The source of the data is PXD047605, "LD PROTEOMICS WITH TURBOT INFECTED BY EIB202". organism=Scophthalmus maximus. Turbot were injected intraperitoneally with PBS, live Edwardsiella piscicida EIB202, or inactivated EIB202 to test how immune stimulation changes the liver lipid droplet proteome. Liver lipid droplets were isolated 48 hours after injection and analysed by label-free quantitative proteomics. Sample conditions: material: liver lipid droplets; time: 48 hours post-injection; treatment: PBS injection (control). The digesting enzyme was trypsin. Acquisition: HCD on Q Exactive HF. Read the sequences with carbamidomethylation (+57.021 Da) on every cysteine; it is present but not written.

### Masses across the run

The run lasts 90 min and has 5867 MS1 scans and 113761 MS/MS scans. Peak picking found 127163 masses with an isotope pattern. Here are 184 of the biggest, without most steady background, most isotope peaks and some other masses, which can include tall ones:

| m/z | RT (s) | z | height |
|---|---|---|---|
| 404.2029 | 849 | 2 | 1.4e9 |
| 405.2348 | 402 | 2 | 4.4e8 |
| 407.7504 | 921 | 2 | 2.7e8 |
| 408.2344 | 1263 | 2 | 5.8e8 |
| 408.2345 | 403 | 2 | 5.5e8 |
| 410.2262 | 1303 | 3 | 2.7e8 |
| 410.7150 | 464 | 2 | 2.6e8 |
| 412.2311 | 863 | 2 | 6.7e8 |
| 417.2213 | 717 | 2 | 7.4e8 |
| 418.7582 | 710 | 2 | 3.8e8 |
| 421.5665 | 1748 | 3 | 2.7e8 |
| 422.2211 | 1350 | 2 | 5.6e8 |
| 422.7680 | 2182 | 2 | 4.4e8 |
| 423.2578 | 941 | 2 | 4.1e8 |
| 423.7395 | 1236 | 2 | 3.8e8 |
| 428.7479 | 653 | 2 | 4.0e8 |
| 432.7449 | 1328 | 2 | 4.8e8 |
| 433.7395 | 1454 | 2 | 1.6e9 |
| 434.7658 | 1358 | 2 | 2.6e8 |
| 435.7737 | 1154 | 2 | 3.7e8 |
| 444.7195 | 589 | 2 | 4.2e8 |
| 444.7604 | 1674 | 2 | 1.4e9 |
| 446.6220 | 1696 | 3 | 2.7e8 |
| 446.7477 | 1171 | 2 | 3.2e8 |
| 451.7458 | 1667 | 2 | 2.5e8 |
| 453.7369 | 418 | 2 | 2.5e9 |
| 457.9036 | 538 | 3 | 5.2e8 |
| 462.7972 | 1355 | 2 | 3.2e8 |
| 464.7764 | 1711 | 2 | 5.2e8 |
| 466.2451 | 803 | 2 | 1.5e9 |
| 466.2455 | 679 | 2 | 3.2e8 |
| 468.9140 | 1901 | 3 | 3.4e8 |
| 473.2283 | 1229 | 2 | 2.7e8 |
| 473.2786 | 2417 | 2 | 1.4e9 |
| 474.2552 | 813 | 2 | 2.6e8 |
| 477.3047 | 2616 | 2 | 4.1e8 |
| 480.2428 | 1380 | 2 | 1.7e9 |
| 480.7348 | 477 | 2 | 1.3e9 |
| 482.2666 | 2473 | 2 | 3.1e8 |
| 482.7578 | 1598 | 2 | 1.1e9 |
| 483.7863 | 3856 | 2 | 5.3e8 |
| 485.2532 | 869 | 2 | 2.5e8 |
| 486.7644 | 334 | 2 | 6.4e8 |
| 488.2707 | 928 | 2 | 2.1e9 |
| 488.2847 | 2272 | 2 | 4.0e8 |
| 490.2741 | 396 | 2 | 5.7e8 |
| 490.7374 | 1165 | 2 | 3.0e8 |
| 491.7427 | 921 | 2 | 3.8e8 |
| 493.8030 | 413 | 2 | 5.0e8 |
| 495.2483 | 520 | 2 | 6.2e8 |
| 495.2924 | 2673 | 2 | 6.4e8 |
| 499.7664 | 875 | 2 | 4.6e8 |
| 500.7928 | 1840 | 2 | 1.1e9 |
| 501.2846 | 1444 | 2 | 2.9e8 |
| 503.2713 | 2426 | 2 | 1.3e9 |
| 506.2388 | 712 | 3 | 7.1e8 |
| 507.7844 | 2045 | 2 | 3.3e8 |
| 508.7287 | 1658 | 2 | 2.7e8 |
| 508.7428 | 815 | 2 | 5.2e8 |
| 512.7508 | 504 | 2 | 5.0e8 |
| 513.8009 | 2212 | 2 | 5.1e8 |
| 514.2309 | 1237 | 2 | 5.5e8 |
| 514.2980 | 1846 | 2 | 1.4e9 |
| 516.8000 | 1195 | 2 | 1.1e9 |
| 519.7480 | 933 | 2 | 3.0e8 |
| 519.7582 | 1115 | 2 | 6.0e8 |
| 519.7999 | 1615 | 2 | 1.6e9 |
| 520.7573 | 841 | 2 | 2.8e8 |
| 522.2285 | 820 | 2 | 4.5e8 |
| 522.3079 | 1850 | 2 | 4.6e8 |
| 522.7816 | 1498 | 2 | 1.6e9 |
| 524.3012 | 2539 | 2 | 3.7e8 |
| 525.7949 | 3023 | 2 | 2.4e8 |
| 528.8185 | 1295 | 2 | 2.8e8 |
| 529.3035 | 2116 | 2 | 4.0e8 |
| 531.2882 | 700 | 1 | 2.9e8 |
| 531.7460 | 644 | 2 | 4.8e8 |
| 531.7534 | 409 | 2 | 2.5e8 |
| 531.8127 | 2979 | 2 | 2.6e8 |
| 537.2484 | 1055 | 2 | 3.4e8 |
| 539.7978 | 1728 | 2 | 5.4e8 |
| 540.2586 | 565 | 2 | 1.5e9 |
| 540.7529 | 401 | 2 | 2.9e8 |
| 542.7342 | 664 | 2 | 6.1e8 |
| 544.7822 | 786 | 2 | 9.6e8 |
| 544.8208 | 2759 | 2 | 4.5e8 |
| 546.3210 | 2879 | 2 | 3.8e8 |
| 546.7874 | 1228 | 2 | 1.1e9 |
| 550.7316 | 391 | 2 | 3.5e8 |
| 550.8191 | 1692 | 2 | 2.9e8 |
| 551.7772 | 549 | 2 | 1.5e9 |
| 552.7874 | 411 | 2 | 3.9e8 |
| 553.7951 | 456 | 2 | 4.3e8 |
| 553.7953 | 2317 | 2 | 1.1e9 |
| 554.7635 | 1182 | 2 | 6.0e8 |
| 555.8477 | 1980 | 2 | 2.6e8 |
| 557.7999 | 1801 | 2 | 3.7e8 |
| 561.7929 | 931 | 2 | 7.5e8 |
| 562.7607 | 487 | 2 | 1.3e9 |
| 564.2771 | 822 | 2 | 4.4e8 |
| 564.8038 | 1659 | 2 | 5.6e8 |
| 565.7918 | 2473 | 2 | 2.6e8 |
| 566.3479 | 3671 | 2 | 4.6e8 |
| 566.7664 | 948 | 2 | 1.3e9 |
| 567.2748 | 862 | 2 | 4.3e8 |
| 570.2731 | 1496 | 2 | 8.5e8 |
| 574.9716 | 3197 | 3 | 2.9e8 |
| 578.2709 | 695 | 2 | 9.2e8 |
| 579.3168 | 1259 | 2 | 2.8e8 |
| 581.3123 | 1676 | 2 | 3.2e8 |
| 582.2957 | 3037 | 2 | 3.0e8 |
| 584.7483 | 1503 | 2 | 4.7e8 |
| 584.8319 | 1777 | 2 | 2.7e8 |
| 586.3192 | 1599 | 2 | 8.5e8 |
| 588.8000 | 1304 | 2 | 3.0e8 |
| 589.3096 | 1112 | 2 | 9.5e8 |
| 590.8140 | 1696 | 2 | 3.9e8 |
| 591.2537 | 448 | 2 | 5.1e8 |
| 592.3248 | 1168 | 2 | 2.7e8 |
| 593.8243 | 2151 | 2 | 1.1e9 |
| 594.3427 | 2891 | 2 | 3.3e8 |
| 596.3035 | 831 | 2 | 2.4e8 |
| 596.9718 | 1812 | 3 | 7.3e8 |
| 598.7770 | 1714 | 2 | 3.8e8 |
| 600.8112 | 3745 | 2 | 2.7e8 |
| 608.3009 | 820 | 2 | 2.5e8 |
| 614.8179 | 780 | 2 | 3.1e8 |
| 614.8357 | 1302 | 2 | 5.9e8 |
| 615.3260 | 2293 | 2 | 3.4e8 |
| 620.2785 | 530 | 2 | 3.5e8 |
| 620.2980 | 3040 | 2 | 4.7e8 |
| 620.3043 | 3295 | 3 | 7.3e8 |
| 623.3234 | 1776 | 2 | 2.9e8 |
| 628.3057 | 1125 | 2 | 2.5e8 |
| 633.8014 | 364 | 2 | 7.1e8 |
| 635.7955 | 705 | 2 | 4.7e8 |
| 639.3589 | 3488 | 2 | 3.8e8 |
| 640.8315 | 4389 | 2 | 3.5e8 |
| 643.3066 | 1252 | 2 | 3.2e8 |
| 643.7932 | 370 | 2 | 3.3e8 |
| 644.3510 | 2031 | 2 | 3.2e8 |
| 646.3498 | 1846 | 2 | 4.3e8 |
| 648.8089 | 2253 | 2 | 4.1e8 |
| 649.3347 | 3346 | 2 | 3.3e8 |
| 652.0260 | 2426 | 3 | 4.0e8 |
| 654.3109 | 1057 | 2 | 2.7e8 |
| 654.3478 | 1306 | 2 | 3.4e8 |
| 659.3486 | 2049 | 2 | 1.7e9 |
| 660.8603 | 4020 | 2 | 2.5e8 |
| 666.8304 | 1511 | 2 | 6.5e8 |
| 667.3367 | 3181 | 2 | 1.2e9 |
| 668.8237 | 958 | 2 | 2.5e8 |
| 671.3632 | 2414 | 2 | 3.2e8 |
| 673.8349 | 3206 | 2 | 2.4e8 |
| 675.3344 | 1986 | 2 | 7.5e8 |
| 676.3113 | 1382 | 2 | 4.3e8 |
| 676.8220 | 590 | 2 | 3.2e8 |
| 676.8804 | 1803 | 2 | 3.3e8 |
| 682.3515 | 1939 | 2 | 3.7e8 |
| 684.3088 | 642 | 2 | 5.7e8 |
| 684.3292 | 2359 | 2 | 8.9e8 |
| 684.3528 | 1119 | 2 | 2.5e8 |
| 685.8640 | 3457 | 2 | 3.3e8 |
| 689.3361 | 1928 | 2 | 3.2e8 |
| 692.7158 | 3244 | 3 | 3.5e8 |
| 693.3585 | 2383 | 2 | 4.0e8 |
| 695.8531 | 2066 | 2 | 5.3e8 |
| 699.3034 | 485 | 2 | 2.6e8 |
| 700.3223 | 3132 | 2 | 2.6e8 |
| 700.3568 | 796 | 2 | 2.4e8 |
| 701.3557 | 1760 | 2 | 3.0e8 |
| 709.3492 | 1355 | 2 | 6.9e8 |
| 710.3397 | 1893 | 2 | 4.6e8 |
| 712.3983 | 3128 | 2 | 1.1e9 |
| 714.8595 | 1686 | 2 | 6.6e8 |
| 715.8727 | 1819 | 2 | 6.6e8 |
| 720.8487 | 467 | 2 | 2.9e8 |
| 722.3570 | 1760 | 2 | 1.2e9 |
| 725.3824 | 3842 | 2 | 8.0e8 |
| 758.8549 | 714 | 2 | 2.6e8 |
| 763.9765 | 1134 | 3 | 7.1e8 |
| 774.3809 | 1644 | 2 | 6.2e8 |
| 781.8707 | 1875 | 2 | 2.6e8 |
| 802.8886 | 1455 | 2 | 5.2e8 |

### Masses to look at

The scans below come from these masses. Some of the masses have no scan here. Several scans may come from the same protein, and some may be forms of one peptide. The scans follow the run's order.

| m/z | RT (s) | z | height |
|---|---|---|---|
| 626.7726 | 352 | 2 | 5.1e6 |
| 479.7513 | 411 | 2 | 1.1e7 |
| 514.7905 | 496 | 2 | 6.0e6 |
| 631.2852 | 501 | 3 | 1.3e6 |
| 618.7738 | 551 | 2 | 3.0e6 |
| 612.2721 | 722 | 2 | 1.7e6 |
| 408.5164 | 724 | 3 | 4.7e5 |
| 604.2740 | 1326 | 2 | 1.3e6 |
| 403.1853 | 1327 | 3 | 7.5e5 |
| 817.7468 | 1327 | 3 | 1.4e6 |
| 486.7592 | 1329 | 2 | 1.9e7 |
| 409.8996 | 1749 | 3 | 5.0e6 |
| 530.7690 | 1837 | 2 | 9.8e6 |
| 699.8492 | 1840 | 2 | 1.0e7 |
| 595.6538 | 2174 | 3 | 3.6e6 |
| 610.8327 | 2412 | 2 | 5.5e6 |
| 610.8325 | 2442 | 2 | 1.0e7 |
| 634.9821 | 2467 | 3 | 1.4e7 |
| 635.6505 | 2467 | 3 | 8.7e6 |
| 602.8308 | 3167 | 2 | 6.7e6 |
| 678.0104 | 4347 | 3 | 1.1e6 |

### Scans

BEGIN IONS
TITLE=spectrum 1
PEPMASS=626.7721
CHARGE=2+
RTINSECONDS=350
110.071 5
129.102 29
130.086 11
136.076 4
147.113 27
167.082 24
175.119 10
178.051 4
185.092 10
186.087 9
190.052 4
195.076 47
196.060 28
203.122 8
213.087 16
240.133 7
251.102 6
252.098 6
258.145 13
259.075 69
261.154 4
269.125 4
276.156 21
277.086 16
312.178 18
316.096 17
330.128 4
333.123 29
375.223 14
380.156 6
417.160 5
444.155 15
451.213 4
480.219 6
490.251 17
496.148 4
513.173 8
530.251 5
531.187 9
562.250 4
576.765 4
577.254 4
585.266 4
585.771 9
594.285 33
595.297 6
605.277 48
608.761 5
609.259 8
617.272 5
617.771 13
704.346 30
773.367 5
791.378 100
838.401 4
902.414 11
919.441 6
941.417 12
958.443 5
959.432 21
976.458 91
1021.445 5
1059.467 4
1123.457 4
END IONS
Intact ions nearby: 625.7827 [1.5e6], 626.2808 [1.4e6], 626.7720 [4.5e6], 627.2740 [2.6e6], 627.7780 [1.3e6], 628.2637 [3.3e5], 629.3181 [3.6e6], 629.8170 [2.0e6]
Best match: EM(ox)GQSVDDVEK (secure)
Ion assignments: 147.113 -> y1 | 276.156 -> y2 | 375.223 -> y3 | 490.251 -> y4 | 605.277 -> y5 | 704.346 -> y6 | 791.378 -> y7 | 919.441 -> y8 | 976.458 -> y9 | 562.250 -> y10 2+ | 277.086 -> b2 | 129.102 -> y1-H2O | 130.086 -> y1-NH3 | 258.145 -> y2-H2O | 773.367 -> y7-H2O | 902.414 -> y8-NH3 | 451.213 -> y8-H2O 2+ | 958.443 -> y9-H2O | 959.432 -> y9-NH3 | 480.219 -> y9-NH3 2+ | 530.251 -> y10-CH4SO 2+ | 213.087 -> b2-CH4SO | 259.075 -> b2-H2O | 316.096 -> b3-H2O | 444.155 -> b4-H2O | 531.187 -> b5-H2O | 617.771 -> p-H2O 2+ | 186.087 -> int(GQ) | 330.128 -> int(VDD) | 333.123 -> int(M(ox)GQ) | 417.160 -> int(SVDD)

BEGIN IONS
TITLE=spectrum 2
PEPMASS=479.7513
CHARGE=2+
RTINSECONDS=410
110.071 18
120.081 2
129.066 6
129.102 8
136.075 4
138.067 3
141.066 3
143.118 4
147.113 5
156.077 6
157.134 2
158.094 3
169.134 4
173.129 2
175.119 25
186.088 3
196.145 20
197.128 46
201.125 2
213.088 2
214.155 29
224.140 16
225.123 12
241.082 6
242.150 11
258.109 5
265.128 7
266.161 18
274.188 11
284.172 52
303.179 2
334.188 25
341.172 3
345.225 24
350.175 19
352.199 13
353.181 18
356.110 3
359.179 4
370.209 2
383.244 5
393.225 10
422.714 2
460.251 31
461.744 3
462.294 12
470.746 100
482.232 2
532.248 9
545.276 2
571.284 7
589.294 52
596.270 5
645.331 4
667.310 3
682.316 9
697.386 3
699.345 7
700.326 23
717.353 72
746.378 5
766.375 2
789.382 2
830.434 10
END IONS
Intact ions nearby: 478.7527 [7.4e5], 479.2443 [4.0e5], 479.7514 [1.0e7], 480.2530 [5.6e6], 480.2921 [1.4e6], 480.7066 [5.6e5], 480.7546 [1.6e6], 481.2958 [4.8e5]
Best match: QLQEDAVR (secure)
Ion assignments: 175.119 -> y1 | 274.188 -> y2 | 345.225 -> y3 | 460.251 -> y4 | 589.294 -> y5 | 717.353 -> y6 | 359.179 -> y6 2+ | 830.434 -> y7 | 242.150 -> b2 | 370.209 -> b3 | 158.094 -> y1-NH3 | 571.284 -> y5-H2O | 699.345 -> y6-H2O | 700.326 -> y6-NH3 | 350.175 -> y6-H2O 2+ | 224.140 -> b2-H2O | 225.123 -> b2-NH3 | 352.199 -> b3-H2O | 353.181 -> b3-NH3 | 596.270 -> b5-H2O | 667.310 -> b6-H2O | 766.375 -> b7-H2O | 214.155 -> a2 | 470.746 -> p-H2O 2+ | 258.109 -> int(QE)

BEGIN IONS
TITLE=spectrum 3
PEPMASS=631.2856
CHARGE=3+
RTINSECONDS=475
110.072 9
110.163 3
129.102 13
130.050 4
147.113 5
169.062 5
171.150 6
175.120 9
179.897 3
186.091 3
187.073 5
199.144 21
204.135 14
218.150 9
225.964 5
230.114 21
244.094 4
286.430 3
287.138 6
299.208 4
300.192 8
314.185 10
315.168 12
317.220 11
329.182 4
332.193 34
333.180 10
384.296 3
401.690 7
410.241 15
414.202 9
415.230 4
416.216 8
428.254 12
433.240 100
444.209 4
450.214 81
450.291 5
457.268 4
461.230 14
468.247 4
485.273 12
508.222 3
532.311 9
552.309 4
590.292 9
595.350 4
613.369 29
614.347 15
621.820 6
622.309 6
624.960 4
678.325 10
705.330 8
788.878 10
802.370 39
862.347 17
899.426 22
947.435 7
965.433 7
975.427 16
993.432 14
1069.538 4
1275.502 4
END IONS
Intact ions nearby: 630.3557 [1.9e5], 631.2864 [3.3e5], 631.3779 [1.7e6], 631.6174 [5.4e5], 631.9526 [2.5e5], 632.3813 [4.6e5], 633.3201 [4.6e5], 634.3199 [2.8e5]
Best match: EGEPASHN(deam)GLPPDQESAR (probable)
Ion assignments: 175.120 -> y1 | 590.292 -> y5 | 705.330 -> y6 | 802.370 -> y7 | 401.690 -> y7 2+ | 899.426 -> y8 | 450.214 -> y8 2+ | 1069.538 -> y10 | 788.878 -> y15 2+ | 187.073 -> b2 | 993.432 -> b10 | 287.138 -> y5-NH3 2+ | 169.062 -> b2-H2O | 862.347 -> b9-H2O | 975.427 -> b10-H2O | 965.433 -> a10 | 508.222 -> int(PASHN(deam)) | 110.072 -> imm. H

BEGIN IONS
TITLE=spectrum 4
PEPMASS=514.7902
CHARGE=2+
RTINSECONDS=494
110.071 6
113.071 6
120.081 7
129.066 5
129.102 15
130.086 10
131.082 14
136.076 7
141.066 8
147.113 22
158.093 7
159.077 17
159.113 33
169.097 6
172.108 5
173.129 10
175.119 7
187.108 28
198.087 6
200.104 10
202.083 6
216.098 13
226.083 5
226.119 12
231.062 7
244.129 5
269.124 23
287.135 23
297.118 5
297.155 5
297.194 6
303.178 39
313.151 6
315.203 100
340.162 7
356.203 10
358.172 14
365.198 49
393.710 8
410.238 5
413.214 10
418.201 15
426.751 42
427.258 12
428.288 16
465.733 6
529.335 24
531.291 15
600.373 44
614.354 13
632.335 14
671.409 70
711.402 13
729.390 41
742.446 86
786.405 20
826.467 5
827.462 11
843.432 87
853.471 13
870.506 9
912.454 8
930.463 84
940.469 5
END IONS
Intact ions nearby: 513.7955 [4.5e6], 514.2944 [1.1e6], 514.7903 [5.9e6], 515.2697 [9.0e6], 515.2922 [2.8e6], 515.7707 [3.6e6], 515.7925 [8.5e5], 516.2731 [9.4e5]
Best match: ASQAAATLPAK (secure)
Ion assignments: 147.113 -> y1 | 315.203 -> y3 | 428.288 -> y4 | 529.335 -> y5 | 600.373 -> y6 | 671.409 -> y7 | 742.446 -> y8 | 870.506 -> y9 | 159.077 -> b2 | 287.135 -> b3 | 358.172 -> b4 | 129.102 -> y1-H2O | 130.086 -> y1-NH3 | 297.194 -> y3-H2O | 853.471 -> y9-NH3 | 426.751 -> y9-H2O 2+ | 141.066 -> b2-H2O | 269.124 -> b3-H2O | 340.162 -> b4-H2O | 131.082 -> a2 | 169.097 -> int(PA) | 172.108 -> int(QA-CO) | 198.087 -> int(SQ-H2O) | 200.104 -> int(QA) | 216.098 -> int(SQ)
Looks chimeric with: VSGGPTLDQR [z=2] - 175.119 -> y1 | 187.108 -> b2 | 244.129 -> b3 | 303.178 -> y2 | 531.291 -> y4 | 632.335 -> y5 | 729.390 -> y6 | 843.432 -> y8 | 930.463 -> y9

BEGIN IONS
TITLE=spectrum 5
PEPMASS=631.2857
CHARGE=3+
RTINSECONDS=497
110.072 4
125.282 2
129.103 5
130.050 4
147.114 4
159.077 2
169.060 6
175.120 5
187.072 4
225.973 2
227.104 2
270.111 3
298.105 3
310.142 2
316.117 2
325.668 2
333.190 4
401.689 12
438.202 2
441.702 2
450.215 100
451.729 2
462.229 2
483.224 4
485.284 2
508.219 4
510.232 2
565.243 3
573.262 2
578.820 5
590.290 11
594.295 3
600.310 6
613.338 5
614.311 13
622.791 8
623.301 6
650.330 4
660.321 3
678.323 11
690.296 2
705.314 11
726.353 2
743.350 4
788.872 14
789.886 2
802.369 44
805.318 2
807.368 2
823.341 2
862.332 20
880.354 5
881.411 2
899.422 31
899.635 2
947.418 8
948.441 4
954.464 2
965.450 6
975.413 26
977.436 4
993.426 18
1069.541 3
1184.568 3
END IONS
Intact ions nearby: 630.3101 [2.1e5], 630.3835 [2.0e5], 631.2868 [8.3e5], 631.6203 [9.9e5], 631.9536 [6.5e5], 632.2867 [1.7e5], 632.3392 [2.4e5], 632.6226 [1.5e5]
Same precursor as scan 3 and at about the same time. Recurring here: that scan's y5, y6, y7, y7 2+, y8, y8 2+, y10 and y15 2+.
Best match: EGEPASHN(deam)GLPPDQESAR (secure)
Ion assignments: 175.120 -> y1 | 333.190 -> y3 | 462.229 -> y4 | 590.290 -> y5 | 705.314 -> y6 | 802.369 -> y7 | 401.689 -> y7 2+ | 899.422 -> y8 | 450.215 -> y8 2+ | 1069.541 -> y10 | 1184.568 -> y11 | 788.872 -> y15 2+ | 187.072 -> b2 | 316.117 -> b3 | 880.354 -> b9 | 993.426 -> b10 | 573.262 -> y5-NH3 | 881.411 -> y8-H2O | 441.702 -> y8-NH3 2+ | 169.060 -> b2-H2O | 298.105 -> b3-H2O | 690.296 -> b7-H2O | 805.318 -> b8-H2O | 862.332 -> b9-H2O | 975.413 -> b10-H2O | 159.077 -> a2 | 227.104 -> int(EP) | 310.142 -> int(PPD) | 438.202 -> int(PPDQ) | 508.219 -> int(PASHN(deam)) | 110.072 -> imm. H

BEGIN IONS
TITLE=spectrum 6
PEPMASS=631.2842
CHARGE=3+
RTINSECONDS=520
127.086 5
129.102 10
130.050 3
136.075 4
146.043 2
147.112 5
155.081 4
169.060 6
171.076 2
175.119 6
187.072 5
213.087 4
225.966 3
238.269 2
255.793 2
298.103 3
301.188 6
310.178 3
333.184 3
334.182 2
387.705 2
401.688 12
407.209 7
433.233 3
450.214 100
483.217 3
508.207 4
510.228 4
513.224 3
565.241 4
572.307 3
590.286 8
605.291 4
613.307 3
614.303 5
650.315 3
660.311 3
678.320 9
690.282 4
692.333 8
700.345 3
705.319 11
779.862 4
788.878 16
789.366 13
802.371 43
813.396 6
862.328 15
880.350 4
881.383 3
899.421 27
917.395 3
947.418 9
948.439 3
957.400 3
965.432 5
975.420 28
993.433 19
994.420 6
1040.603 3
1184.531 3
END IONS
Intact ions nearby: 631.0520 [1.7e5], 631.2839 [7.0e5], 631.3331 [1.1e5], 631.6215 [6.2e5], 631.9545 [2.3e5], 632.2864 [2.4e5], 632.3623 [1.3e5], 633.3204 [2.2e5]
The same precursor as scan 3. The peaks in common include that scan's y1, y5, y6, y7, y7 2+, y8, y8 2+ and y15 2+.
Best match: EGEPASHN(deam)GLPPDQESAR (probable)
Ion assignments: 175.119 -> y1 | 333.184 -> y3 | 590.286 -> y5 | 705.319 -> y6 | 802.371 -> y7 | 401.688 -> y7 2+ | 899.421 -> y8 | 450.214 -> y8 2+ | 1184.531 -> y11 | 788.878 -> y15 2+ | 187.072 -> b2 | 880.350 -> b9 | 993.433 -> b10 | 779.862 -> y15-H2O 2+ | 169.060 -> b2-H2O | 298.103 -> b3-H2O | 690.282 -> b7-H2O | 862.328 -> b9-H2O | 975.420 -> b10-H2O | 965.432 -> a10 | 213.087 -> int(PD) | 565.241 -> int(PASHN(deam)G)

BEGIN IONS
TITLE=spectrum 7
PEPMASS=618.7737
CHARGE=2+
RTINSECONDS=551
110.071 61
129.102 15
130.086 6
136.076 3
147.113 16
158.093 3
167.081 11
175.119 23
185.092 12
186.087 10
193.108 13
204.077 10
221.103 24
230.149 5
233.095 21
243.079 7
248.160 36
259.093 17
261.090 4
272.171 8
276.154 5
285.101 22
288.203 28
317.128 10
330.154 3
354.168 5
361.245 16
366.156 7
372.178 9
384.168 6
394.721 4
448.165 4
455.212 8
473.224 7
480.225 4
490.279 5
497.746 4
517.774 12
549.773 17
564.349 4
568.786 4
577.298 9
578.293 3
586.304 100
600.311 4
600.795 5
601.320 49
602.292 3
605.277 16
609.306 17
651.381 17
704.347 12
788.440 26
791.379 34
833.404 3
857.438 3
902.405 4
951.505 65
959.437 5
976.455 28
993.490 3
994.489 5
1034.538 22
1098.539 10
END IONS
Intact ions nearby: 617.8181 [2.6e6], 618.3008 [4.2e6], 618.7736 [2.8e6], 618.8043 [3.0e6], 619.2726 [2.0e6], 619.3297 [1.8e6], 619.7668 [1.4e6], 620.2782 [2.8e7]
Relative to scan 1, the neutral mass is about 16.00 Da lighter. Recurring here: scan 1's y1, y2, y5, y6, y7 and y9. Shifted by that mass: scan 1's b2 to 261.090.
Best match: EMGQSVDDVEK (secure)
Ion assignments: 147.113 -> y1 | 276.154 -> y2 | 605.277 -> y5 | 704.347 -> y6 | 791.379 -> y7 | 976.455 -> y9 | 261.090 -> b2 | 129.102 -> y1-H2O | 130.086 -> y1-NH3 | 473.224 -> y4-NH3 | 902.405 -> y8-NH3 | 959.437 -> y9-NH3 | 480.225 -> y9-NH3 2+ | 243.079 -> b2-H2O | 233.095 -> a2

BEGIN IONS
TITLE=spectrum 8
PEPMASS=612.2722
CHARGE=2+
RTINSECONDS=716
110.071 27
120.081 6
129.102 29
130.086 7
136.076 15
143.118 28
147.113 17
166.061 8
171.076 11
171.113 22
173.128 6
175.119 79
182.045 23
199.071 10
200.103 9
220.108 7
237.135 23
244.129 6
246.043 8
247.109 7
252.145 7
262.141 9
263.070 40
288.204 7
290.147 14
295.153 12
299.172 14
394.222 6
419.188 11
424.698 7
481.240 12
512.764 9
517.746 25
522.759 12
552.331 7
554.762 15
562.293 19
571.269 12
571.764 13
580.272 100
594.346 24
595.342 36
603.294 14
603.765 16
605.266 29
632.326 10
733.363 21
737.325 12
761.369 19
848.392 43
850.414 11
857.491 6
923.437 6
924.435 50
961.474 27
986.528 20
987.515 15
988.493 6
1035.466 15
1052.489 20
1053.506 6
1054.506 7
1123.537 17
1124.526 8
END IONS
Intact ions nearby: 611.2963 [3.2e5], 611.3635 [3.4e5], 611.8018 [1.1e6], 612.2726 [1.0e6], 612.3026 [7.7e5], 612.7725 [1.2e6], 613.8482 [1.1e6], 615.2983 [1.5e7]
Best match: DM(ox)IDKWEDR (secure)
Ion assignments: 175.119 -> y1 | 290.147 -> y2 | 419.188 -> y3 | 605.266 -> y4 | 733.363 -> y5 | 848.392 -> y6 | 424.698 -> y6 2+ | 961.474 -> y7 | 481.240 -> y7 2+ | 554.762 -> y8 2+ | 263.070 -> b2 | 522.759 -> y8-CH4SO 2+ | 199.071 -> b2-CH4SO | 580.272 -> p-CH4SO 2+ | 603.765 -> p-NH3 2+

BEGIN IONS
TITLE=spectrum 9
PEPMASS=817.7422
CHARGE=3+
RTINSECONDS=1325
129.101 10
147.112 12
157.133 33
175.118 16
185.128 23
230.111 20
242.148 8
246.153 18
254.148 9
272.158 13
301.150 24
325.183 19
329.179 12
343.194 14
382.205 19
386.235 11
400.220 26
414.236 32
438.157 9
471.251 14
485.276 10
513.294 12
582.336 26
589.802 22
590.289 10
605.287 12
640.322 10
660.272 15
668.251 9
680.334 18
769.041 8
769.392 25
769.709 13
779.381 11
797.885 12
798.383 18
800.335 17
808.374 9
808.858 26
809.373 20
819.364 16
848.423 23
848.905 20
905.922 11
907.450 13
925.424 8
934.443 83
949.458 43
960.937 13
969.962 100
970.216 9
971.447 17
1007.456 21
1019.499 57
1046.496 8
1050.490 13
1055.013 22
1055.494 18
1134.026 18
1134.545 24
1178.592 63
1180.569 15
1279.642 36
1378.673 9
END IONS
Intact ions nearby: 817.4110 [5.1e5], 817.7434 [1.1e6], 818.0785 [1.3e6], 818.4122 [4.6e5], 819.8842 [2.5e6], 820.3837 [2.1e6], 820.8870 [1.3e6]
Best match: AISAAVAGDTSEVTPSSHSTPAPAAR (secure)
Ion assignments: 175.118 -> y1 | 246.153 -> y2 | 485.276 -> y5 | 582.336 -> y6 | 1178.592 -> y12 | 589.802 -> y12 2+ | 1279.642 -> y13 | 640.322 -> y13 2+ | 797.885 -> y16 2+ | 848.423 -> y17 2+ | 905.922 -> y18 2+ | 934.443 -> y19 2+ | 969.962 -> y20 2+ | 1055.013 -> y22 2+ | 185.128 -> b2 | 272.158 -> b3 | 343.194 -> b4 | 414.236 -> b5 | 513.294 -> b6 | 1019.499 -> b22 2+ | 925.424 -> y19-H2O 2+ | 1046.496 -> y22-NH3 2+ | 254.148 -> b3-H2O | 325.183 -> b4-H2O | 1055.494 -> b12-H2O | 157.133 -> a2 | 230.111 -> int(SAA) | 242.148 -> int(AAV) | 329.179 -> int(SAAV) | 798.383 -> y16 2+ iso1

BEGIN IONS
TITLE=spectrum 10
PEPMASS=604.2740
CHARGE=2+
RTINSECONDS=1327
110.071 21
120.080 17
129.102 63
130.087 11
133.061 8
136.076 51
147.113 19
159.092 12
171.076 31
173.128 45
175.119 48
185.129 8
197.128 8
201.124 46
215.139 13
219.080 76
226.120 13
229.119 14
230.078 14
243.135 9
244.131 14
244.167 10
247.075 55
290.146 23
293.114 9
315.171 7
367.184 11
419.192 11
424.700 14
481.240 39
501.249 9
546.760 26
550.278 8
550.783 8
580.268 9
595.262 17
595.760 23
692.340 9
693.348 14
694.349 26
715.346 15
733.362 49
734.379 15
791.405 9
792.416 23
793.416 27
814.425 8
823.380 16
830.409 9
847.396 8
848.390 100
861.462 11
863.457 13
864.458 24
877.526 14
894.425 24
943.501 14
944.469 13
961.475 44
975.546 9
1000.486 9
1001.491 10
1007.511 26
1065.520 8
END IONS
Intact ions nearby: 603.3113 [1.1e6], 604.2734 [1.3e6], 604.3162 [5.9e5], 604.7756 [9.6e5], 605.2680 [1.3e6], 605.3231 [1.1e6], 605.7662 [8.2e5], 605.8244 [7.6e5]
Against scan 8, the neutral mass is about 16.00 Da lighter. Recurring here: scan 8's y1, y2, y3, y5, y6, y6 2+, y7 and y7 2+. Moved by the same mass, divided by the ion's charge: that scan's b2 to 247.075, y8 2+ to 546.760.
Best match: DMIDKWEDR (secure)
Ion assignments: 175.119 -> y1 | 290.146 -> y2 | 419.192 -> y3 | 733.362 -> y5 | 367.184 -> y5 2+ | 848.390 -> y6 | 424.700 -> y6 2+ | 961.475 -> y7 | 481.240 -> y7 2+ | 546.760 -> y8 2+ | 247.075 -> b2 | 715.346 -> y5-H2O | 219.080 -> a2 | 595.760 -> p-NH3 2+ | 201.124 -> int(ID-CO) | 229.119 -> int(ID) | 244.131 -> int(DK) | 159.092 -> imm. W

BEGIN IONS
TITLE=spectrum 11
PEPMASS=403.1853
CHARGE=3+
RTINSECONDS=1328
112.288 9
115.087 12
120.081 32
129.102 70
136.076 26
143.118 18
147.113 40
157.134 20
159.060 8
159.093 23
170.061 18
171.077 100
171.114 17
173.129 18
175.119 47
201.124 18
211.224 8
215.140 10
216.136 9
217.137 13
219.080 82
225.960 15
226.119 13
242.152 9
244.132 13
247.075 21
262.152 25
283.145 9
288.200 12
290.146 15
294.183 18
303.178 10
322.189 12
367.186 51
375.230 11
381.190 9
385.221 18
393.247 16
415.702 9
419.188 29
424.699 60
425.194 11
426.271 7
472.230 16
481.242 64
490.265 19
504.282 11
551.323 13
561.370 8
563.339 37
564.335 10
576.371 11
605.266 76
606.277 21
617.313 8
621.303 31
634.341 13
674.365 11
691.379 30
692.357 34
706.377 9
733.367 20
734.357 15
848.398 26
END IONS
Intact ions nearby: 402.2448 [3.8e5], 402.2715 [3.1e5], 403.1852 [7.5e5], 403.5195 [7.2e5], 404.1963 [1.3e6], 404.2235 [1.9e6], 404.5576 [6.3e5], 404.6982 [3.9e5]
Same neutral mass as scan 10, in a different charge state and at about the same time. Shared peaks include scan 10's y1, y2, y3, y5, y5 2+, y6, y6 2+ and y7 2+.
Best match: DMIDKWEDR (secure)
Ion assignments: 175.119 -> y1 | 290.146 -> y2 | 419.188 -> y3 | 605.266 -> y4 | 733.367 -> y5 | 367.186 -> y5 2+ | 848.398 -> y6 | 424.699 -> y6 2+ | 481.242 -> y7 2+ | 247.075 -> b2 | 219.080 -> a2 | 159.093 -> imm. W

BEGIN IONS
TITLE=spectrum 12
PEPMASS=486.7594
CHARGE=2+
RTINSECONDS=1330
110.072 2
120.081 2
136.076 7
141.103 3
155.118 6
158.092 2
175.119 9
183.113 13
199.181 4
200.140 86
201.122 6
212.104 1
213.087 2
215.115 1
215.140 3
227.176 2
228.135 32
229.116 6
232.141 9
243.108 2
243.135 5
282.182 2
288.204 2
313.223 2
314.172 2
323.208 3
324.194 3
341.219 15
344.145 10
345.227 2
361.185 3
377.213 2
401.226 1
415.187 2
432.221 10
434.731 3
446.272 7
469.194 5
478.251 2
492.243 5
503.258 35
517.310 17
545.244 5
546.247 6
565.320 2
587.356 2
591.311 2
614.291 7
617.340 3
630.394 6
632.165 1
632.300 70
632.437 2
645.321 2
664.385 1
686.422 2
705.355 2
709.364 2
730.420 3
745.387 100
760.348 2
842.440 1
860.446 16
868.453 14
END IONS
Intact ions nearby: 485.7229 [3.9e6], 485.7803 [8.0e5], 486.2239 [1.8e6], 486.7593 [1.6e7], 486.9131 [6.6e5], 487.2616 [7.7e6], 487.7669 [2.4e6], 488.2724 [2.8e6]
Best match: NLLEAAEGR (secure)
Ion assignments: 175.119 -> y1 | 232.141 -> y2 | 361.185 -> y3 | 432.221 -> y4 | 503.258 -> y5 | 632.300 -> y6 | 745.387 -> y7 | 228.135 -> b2 | 341.219 -> b3 | 158.092 -> y1-NH3 | 215.115 -> y2-NH3 | 614.291 -> y6-H2O | 323.208 -> b3-H2O | 324.194 -> b3-NH3 | 200.140 -> a2 | 313.223 -> a3 | 478.251 -> p-NH3 2+ | 199.181 -> int(LL-CO) | 215.140 -> int(LE-CO) | 227.176 -> int(LL) | 243.135 -> int(LE) | 314.172 -> int(LEA)

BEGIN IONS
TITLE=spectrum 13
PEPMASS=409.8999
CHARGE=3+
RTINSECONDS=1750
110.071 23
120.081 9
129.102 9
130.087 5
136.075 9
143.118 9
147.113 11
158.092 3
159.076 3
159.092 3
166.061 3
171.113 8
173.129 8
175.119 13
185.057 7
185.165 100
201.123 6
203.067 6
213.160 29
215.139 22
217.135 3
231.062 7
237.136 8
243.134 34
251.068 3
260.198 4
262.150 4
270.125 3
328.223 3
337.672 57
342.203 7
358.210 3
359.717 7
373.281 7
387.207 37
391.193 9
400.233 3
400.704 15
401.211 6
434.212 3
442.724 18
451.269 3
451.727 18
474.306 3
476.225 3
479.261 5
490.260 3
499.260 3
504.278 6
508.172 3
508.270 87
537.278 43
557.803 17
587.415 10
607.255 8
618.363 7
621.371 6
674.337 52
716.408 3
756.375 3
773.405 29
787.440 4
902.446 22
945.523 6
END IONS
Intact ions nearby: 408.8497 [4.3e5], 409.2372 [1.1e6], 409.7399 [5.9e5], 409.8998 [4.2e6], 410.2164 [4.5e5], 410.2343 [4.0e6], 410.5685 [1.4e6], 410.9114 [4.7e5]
Best match: LVLEVHQFSR (secure)
Ion assignments: 175.119 -> y1 | 262.150 -> y2 | 537.278 -> y4 | 674.337 -> y5 | 337.672 -> y5 2+ | 773.405 -> y6 | 387.207 -> y6 2+ | 902.446 -> y7 | 451.727 -> y7 2+ | 508.270 -> y8 2+ | 557.803 -> y9 2+ | 213.160 -> b2 | 158.092 -> y1-NH3 | 756.375 -> y6-NH3 | 442.724 -> y7-H2O 2+ | 499.260 -> y8-H2O 2+ | 185.165 -> a2 | 215.139 -> int(LE-CO) | 237.136 -> int(VH) | 243.134 -> int(LE) | 342.203 -> int(VLE) | 479.261 -> int(LEVH) | 110.071 -> imm. H | 120.081 -> imm. F

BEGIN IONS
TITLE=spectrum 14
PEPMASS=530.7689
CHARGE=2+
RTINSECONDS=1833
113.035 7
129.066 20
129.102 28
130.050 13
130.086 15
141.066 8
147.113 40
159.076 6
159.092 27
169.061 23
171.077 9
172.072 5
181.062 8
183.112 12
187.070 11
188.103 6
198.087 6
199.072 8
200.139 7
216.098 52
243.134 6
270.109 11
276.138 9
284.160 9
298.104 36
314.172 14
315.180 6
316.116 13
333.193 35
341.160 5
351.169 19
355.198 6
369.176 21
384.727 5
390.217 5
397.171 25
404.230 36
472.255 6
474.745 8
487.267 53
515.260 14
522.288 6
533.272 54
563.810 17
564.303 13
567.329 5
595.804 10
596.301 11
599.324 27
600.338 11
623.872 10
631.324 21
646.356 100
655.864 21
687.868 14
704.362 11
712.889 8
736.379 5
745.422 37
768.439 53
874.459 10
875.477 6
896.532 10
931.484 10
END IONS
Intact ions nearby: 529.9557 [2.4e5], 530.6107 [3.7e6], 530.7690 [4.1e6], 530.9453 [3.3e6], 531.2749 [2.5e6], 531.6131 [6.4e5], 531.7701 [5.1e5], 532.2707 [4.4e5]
Best match: EGEVLEAWK (secure)
Ion assignments: 147.113 -> y1 | 333.193 -> y2 | 404.230 -> y3 | 533.272 -> y4 | 646.356 -> y5 | 745.422 -> y6 | 874.459 -> y7 | 931.484 -> y8 | 187.070 -> b2 | 316.116 -> b3 | 129.102 -> y1-H2O | 130.086 -> y1-NH3 | 315.180 -> y2-H2O | 515.260 -> y4-H2O | 169.061 -> b2-H2O | 298.104 -> b3-H2O | 397.171 -> b4-H2O | 159.076 -> a2 | 243.134 -> int(LE) | 314.172 -> int(LEA) | 159.092 -> imm. W
Looks chimeric with: TNLAM(ox)M(ox)KPALPGWK [z=3] - 216.098 -> b2 | 390.217 -> y3 | 487.267 -> y4 | 768.439 -> y7 | 896.532 -> y8

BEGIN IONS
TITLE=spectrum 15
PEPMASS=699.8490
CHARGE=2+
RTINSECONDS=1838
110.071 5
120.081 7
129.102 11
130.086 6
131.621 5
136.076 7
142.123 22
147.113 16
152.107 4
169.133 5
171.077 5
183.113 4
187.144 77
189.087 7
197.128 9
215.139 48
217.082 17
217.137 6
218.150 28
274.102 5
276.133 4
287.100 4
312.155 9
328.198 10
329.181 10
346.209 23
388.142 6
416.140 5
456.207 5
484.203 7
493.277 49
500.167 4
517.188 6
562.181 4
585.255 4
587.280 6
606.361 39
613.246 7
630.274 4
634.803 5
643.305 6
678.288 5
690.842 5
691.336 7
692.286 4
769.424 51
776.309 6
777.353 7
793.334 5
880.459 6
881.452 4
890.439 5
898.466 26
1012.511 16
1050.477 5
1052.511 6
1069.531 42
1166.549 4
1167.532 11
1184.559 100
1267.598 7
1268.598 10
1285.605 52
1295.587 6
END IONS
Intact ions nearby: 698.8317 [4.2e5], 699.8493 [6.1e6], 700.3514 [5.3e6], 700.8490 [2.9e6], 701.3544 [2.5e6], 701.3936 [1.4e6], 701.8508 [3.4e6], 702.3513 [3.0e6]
Best match: ITDGNEYLFQAK (secure)
Ion assignments: 147.113 -> y1 | 218.150 -> y2 | 346.209 -> y3 | 493.277 -> y4 | 606.361 -> y5 | 769.424 -> y6 | 898.466 -> y7 | 1012.511 -> y8 | 1069.531 -> y9 | 1184.559 -> y10 | 1285.605 -> y11 | 643.305 -> y11 2+ | 215.139 -> b2 | 630.274 -> b6 | 793.334 -> b7 | 129.102 -> y1-H2O | 130.086 -> y1-NH3 | 328.198 -> y3-H2O | 329.181 -> y3-NH3 | 880.459 -> y7-H2O | 1052.511 -> y9-NH3 | 1166.549 -> y10-H2O | 1167.532 -> y10-NH3 | 1267.598 -> y11-H2O | 197.128 -> b2-H2O | 312.155 -> b3-H2O | 484.203 -> b5-NH3 | 613.246 -> b6-NH3 | 776.309 -> b7-NH3 | 187.144 -> a2 | 690.842 -> p-H2O 2+ | 691.336 -> p-NH3 2+ | 189.087 -> int(TD-CO) | 217.082 -> int(TD) | 274.102 -> int(TDG) | 276.133 -> int(FQ) | 287.100 -> int(DGN) | 416.140 -> int(DGNE) | 120.081 -> imm. F | 136.076 -> imm. Y | 1268.598 -> y11-H2O iso1

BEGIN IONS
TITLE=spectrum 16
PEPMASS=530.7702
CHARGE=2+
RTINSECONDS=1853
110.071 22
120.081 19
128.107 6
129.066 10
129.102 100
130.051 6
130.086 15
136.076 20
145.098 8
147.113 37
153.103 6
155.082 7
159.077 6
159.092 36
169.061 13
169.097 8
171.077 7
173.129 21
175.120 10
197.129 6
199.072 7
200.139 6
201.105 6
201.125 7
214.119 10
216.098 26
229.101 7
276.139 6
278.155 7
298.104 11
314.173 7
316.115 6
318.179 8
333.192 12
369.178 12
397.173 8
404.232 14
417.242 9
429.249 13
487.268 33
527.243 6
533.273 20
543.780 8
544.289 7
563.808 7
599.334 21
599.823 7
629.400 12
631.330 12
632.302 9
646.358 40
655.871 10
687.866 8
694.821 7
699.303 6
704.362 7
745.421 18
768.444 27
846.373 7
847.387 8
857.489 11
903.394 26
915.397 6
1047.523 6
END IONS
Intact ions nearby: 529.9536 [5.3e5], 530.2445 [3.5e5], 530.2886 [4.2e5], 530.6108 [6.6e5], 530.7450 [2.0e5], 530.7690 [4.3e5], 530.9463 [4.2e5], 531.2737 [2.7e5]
Same precursor as scan 14 and at about the same time. Recurring here: that scan's b3, y1, y2, y3, y4, y5 and y6.
Best match: EGEVLEAWK (secure)
Ion assignments: 147.113 -> y1 | 333.192 -> y2 | 404.232 -> y3 | 533.273 -> y4 | 646.358 -> y5 | 745.421 -> y6 | 316.115 -> b3 | 129.102 -> y1-H2O | 130.086 -> y1-NH3 | 169.061 -> b2-H2O | 298.104 -> b3-H2O | 397.173 -> b4-H2O | 159.077 -> a2 | 314.173 -> int(LEA) | 159.092 -> imm. W

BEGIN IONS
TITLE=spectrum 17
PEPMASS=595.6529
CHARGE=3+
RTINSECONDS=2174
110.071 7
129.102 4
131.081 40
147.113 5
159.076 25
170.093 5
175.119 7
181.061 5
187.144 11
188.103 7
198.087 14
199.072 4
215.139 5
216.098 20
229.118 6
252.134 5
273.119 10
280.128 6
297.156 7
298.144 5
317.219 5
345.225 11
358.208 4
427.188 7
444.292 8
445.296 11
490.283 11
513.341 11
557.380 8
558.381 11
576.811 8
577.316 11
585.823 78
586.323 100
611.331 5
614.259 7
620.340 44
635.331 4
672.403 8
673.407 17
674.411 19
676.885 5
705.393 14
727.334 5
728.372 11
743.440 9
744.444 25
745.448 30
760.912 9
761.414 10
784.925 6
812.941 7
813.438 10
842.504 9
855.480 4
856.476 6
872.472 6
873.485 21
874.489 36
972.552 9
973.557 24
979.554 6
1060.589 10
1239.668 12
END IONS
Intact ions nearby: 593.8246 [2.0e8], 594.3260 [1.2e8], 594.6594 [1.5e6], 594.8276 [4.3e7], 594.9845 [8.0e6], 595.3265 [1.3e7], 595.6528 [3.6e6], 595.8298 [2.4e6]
Best match: SASQGIPYHSEIPVGLK via the M+2 peak (secure)
Ion assignments: 147.113 -> y1 | 317.219 -> y3 | 513.341 -> y5 | 842.504 -> y8 | 979.554 -> y9 | 490.283 -> y9 2+ | 1239.668 -> y11 | 620.340 -> y11 2+ | 676.885 -> y12 2+ | 705.393 -> y13 2+ | 812.941 -> y15 2+ | 159.076 -> b2 | 129.102 -> y1-H2O | 611.331 -> y11-H2O 2+ | 760.912 -> y14-NH3 2+ | 131.081 -> a2 | 273.119 -> int(SQG) | 614.259 -> int(PYHSE) | 110.071 -> imm. H | 761.414 -> y14-NH3 2+ iso1 | 813.438 -> y15 2+ iso1

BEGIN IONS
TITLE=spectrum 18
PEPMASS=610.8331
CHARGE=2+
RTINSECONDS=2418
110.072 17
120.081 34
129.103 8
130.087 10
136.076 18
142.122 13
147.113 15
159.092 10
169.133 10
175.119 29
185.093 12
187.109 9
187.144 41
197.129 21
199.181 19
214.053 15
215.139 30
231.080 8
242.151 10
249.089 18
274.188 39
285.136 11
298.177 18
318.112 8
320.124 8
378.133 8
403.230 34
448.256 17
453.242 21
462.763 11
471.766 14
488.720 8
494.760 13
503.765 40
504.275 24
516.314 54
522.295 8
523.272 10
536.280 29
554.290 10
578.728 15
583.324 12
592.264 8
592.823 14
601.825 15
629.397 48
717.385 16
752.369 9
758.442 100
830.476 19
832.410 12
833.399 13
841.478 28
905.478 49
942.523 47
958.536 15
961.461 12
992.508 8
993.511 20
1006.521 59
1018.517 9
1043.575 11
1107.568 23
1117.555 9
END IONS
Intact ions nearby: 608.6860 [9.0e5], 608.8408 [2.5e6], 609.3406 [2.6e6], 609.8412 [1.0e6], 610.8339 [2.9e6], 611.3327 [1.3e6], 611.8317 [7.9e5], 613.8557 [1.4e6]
Best match: LTTM(ox)ELLEVR (secure)
Ion assignments: 175.119 -> y1 | 274.188 -> y2 | 403.230 -> y3 | 516.314 -> y4 | 629.397 -> y5 | 758.442 -> y6 | 905.478 -> y7 | 453.242 -> y7 2+ | 1006.521 -> y8 | 503.765 -> y8 2+ | 1107.568 -> y9 | 554.290 -> y9 2+ | 215.139 -> b2 | 592.264 -> b5 | 841.478 -> y7-CH4SO | 942.523 -> y8-CH4SO | 471.766 -> y8-CH4SO 2+ | 494.760 -> y8-H2O 2+ | 1043.575 -> y9-CH4SO | 197.129 -> b2-H2O | 298.177 -> b3-H2O | 187.144 -> a2 | 601.825 -> p-H2O 2+ | 231.080 -> int(TM(ox)-H2O) | 249.089 -> int(TM(ox)) | 378.133 -> int(TM(ox)E)

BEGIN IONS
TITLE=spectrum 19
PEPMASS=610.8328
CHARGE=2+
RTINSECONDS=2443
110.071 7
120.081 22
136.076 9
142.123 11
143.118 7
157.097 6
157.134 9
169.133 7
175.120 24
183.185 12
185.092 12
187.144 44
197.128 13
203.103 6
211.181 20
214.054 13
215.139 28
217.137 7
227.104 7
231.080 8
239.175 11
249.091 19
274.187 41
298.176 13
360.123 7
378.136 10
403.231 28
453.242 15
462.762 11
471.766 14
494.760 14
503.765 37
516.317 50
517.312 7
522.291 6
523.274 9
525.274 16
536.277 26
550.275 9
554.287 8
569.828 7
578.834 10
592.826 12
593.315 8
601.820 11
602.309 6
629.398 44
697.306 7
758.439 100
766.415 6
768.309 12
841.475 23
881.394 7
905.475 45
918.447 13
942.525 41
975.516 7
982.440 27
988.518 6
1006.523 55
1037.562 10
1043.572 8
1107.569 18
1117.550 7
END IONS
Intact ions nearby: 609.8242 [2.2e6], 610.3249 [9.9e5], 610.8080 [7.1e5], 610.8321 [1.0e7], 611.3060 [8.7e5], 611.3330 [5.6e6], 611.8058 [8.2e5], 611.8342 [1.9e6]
Same precursor as scan 18 and at about the same time. The peaks in common include scan 18's y5, y6, y7, y7 2+, y8, y8 2+, y9 and y9 2+.
Best match: LTTM(ox)ELLEVR (secure)
Ion assignments: 175.120 -> y1 | 274.187 -> y2 | 403.231 -> y3 | 516.317 -> y4 | 629.398 -> y5 | 758.439 -> y6 | 905.475 -> y7 | 453.242 -> y7 2+ | 1006.523 -> y8 | 503.765 -> y8 2+ | 1107.569 -> y9 | 554.287 -> y9 2+ | 215.139 -> b2 | 841.475 -> y7-CH4SO | 942.525 -> y8-CH4SO | 988.518 -> y8-H2O | 471.766 -> y8-CH4SO 2+ | 494.760 -> y8-H2O 2+ | 1043.572 -> y9-CH4SO | 522.291 -> y9-CH4SO 2+ | 197.128 -> b2-H2O | 298.176 -> b3-H2O | 187.144 -> a2 | 578.834 -> p-CH4SO 2+ | 601.820 -> p-H2O 2+ | 185.092 -> int(TT-H2O) | 203.103 -> int(TT) | 231.080 -> int(TM(ox)-H2O) | 249.091 -> int(TM(ox))

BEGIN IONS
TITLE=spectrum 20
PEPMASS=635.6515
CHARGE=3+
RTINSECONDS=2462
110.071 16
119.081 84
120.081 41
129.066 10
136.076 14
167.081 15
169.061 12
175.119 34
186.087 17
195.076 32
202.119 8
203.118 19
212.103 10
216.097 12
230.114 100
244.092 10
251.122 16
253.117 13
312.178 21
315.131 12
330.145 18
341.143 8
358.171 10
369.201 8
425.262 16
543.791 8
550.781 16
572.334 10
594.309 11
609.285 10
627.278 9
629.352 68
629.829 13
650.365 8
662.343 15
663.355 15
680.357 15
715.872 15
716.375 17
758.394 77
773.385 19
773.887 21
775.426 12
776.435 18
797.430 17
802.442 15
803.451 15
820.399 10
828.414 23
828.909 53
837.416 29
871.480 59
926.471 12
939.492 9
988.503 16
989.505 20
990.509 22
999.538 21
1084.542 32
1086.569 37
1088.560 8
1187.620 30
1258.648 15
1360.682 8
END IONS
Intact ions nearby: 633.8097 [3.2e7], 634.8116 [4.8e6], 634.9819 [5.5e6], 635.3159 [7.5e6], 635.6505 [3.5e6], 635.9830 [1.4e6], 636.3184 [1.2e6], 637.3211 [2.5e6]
Best match: TQQDATATSQLEGFLHR via the M+2 peak (secure)
Ion assignments: 175.119 -> y1 | 312.178 -> y2 | 425.262 -> y3 | 572.334 -> y4 | 629.352 -> y5 | 758.394 -> y6 | 871.480 -> y7 | 999.538 -> y8 | 1086.569 -> y9 | 543.791 -> y9 2+ | 1187.620 -> y10 | 594.309 -> y10 2+ | 1258.648 -> y11 | 629.829 -> y11 2+ | 680.357 -> y12 2+ | 715.872 -> y13 2+ | 773.385 -> y14 2+ | 837.416 -> y15 2+ | 230.114 -> b2 | 358.171 -> b3 | 828.414 -> y15-H2O 2+ | 828.909 -> y15-NH3 2+ | 212.103 -> b2-H2O | 341.143 -> b3-NH3 | 627.278 -> b6-H2O | 202.119 -> a2 | 216.097 -> int(SQ) | 244.092 -> int(QD) | 315.131 -> int(QDA) | 110.071 -> imm. H | 120.081 -> imm. F | 716.375 -> y13 2+ iso1 | 773.887 -> y14 2+ iso1

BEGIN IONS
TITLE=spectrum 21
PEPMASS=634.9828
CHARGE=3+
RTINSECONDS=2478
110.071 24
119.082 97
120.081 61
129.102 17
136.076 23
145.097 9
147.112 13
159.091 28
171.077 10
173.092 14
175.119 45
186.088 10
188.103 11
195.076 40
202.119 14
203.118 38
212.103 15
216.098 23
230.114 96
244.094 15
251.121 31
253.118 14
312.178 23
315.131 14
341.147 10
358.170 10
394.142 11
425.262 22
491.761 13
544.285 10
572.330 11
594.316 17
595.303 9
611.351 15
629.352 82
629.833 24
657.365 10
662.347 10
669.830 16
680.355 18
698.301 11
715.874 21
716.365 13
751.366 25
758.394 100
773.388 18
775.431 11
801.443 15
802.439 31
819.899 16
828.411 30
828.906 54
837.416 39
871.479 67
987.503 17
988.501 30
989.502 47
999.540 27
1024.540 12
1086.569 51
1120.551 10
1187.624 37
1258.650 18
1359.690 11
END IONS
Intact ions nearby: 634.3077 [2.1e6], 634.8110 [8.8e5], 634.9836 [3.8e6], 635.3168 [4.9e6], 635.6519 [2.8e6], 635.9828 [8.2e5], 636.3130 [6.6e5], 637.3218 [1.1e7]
Best match: TQQDATATSQLEGFLHR (secure)
Ion assignments: 175.119 -> y1 | 312.178 -> y2 | 425.262 -> y3 | 572.330 -> y4 | 629.352 -> y5 | 758.394 -> y6 | 871.479 -> y7 | 999.540 -> y8 | 1086.569 -> y9 | 1187.624 -> y10 | 594.316 -> y10 2+ | 1258.650 -> y11 | 629.833 -> y11 2+ | 1359.690 -> y12 | 680.355 -> y12 2+ | 715.874 -> y13 2+ | 773.388 -> y14 2+ | 837.416 -> y15 2+ | 230.114 -> b2 | 358.170 -> b3 | 491.761 -> y8-NH3 2+ | 828.411 -> y15-H2O 2+ | 828.906 -> y15-NH3 2+ | 212.103 -> b2-H2O | 341.147 -> b3-NH3 | 202.119 -> a2 | 145.097 -> int(AT-CO) | 173.092 -> int(AT) | 188.103 -> int(SQ-CO) | 216.098 -> int(SQ) | 244.094 -> int(QD) | 315.131 -> int(QDA) | 110.071 -> imm. H | 120.081 -> imm. F

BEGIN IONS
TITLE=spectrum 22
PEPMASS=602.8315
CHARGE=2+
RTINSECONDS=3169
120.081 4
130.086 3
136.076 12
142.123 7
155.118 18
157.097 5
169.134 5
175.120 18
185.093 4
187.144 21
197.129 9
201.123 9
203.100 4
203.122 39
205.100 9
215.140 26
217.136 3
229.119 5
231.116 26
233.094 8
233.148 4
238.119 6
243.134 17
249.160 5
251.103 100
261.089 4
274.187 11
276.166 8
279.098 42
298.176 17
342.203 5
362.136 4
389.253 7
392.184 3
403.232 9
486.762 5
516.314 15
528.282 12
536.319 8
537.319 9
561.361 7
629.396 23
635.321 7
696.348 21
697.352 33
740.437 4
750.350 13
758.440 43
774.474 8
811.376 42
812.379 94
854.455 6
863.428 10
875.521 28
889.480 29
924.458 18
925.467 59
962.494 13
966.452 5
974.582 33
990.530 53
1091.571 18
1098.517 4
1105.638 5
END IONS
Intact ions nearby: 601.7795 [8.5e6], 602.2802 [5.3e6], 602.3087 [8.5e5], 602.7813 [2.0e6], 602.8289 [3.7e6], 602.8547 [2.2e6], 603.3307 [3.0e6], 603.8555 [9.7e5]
Against scan 19, this peptide measures about 16.00 Da lighter. Shared peaks include scan 19's b2, y1, y2, y3, y4, y5 and y6. Moved by the same mass: that scan's y7 to 889.480, y8 to 990.530, y9 to 1091.571.
Best match: LTTMELLEVR (secure)
Ion assignments: 175.120 -> y1 | 274.187 -> y2 | 403.232 -> y3 | 516.314 -> y4 | 629.396 -> y5 | 758.440 -> y6 | 889.480 -> y7 | 990.530 -> y8 | 1091.571 -> y9 | 215.140 -> b2 | 740.437 -> y6-H2O | 486.762 -> y8-H2O 2+ | 197.129 -> b2-H2O | 298.176 -> b3-H2O | 187.144 -> a2 | 342.203 -> int(LEV) | 362.136 -> int(TME)
Looks chimeric with: DYIDCFLTR [z=2] - 276.166 -> y2 | 279.098 -> b2 | 389.253 -> y3 | 392.184 -> b3 | 536.319 -> y4 | 696.348 -> y5 | 811.376 -> y6 | 924.458 -> y7

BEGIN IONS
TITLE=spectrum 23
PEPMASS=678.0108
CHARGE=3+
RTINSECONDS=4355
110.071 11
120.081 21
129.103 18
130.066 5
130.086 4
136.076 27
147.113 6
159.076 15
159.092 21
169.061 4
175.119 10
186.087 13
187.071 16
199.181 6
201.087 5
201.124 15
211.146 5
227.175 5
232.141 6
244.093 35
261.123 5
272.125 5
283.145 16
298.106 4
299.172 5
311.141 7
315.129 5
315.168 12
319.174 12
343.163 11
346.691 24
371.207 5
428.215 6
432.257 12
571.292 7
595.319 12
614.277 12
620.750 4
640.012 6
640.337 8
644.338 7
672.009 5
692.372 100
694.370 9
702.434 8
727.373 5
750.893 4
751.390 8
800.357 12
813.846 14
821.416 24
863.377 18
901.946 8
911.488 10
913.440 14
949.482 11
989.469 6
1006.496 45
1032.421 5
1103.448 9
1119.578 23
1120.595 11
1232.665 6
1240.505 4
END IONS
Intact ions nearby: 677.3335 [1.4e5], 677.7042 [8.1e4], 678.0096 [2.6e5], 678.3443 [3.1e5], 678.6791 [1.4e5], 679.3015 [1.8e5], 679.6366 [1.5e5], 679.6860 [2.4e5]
Best match: DAGVAEAWLLGQEPYLSGR (secure)
Ion assignments: 175.119 -> y1 | 232.141 -> y2 | 319.174 -> y3 | 432.257 -> y4 | 595.319 -> y5 | 692.372 -> y6 | 346.691 -> y6 2+ | 821.416 -> y7 | 949.482 -> y8 | 1006.496 -> y9 | 1119.578 -> y10 | 1232.665 -> y11 | 187.071 -> b2 | 244.093 -> b3 | 343.163 -> b4 | 614.277 -> b7 | 800.357 -> b8 | 913.440 -> b9 | 989.469 -> y9-NH3 | 169.061 -> b2-H2O | 159.076 -> a2 | 315.168 -> a4 | 672.009 -> p-H2O 3+ | 186.087 -> int(GQ) | 199.181 -> int(LL-CO) | 201.087 -> int(AE) | 201.124 -> int(LS) | 227.175 -> int(LL) | 261.123 -> int(PY) | 272.125 -> int(AEA) | 299.172 -> int(LGQ) | 315.129 -> int(GQE) | 371.207 -> int(AWL) | 428.215 -> int(LGQE) | 136.076 -> imm. Y | 159.092 -> imm. W

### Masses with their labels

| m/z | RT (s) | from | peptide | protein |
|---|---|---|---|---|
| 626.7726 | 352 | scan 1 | EM(ox)GQSVDDVEK | SPTBN1 |
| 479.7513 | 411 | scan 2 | QLQEDAVR | SPTBN1 |
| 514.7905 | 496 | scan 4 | ASQAAATLPAK | SPTBN1 |
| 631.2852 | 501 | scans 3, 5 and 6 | EGEPASHN(deam)GLPPDQESAR | SPTBN1 |
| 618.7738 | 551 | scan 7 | EMGQSVDDVEK | SPTBN1 |
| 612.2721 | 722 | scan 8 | DM(ox)IDKWEDR | SPTBN1 |
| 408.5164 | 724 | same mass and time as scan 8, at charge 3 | DM(ox)IDKWEDR | SPTBN1 |
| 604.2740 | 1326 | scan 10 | DMIDKWEDR | SPTBN1 |
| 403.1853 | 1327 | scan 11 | DMIDKWEDR | SPTBN1 |
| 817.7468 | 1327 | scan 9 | AISAAVAGDTSEVTPSSHSTPAPAAR | SPTBN1 |
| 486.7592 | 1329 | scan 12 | NLLEAAEGR | SPTBN1 |
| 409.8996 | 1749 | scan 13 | LVLEVHQFSR | SPTBN1 |
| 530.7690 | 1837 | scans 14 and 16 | EGEVLEAWK | SPTBN1 |
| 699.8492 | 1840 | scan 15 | ITDGNEYLFQAK | SPTBN1 |
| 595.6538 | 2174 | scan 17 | SASQGIPYHSEIPVGLK via the M+2 peak | SPTBN1 |
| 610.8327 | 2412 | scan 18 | LTTM(ox)ELLEVR | SPTBN1 |
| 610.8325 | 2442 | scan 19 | LTTM(ox)ELLEVR | SPTBN1 |
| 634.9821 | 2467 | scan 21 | TQQDATATSQLEGFLHR | SPTBN1 |
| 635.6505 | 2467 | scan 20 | TQQDATATSQLEGFLHR via the M+2 peak | SPTBN1 |
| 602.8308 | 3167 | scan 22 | LTTMELLEVR | SPTBN1 |
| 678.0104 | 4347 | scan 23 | DAGVAEAWLLGQEPYLSGR | SPTBN1 |

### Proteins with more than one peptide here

- Scans 1, 2, 3, 4, 5, 6, 7, 8, 9, 10, 11, 12, 13, 14, 15, 16, 17, 18, 19, 20, 21, 22 and 23: 14 peptides of Spectrin beta chain (SPTBN1, A0A8D3CHJ4). These scans cover residues 1895-1902, 1919-1936, 2034-2042, 2048-2087, 2112-2121, 2149-2166, 2196-2223, 2259-2275, 2296-2307 and 2318-2343 of its 2381 residues.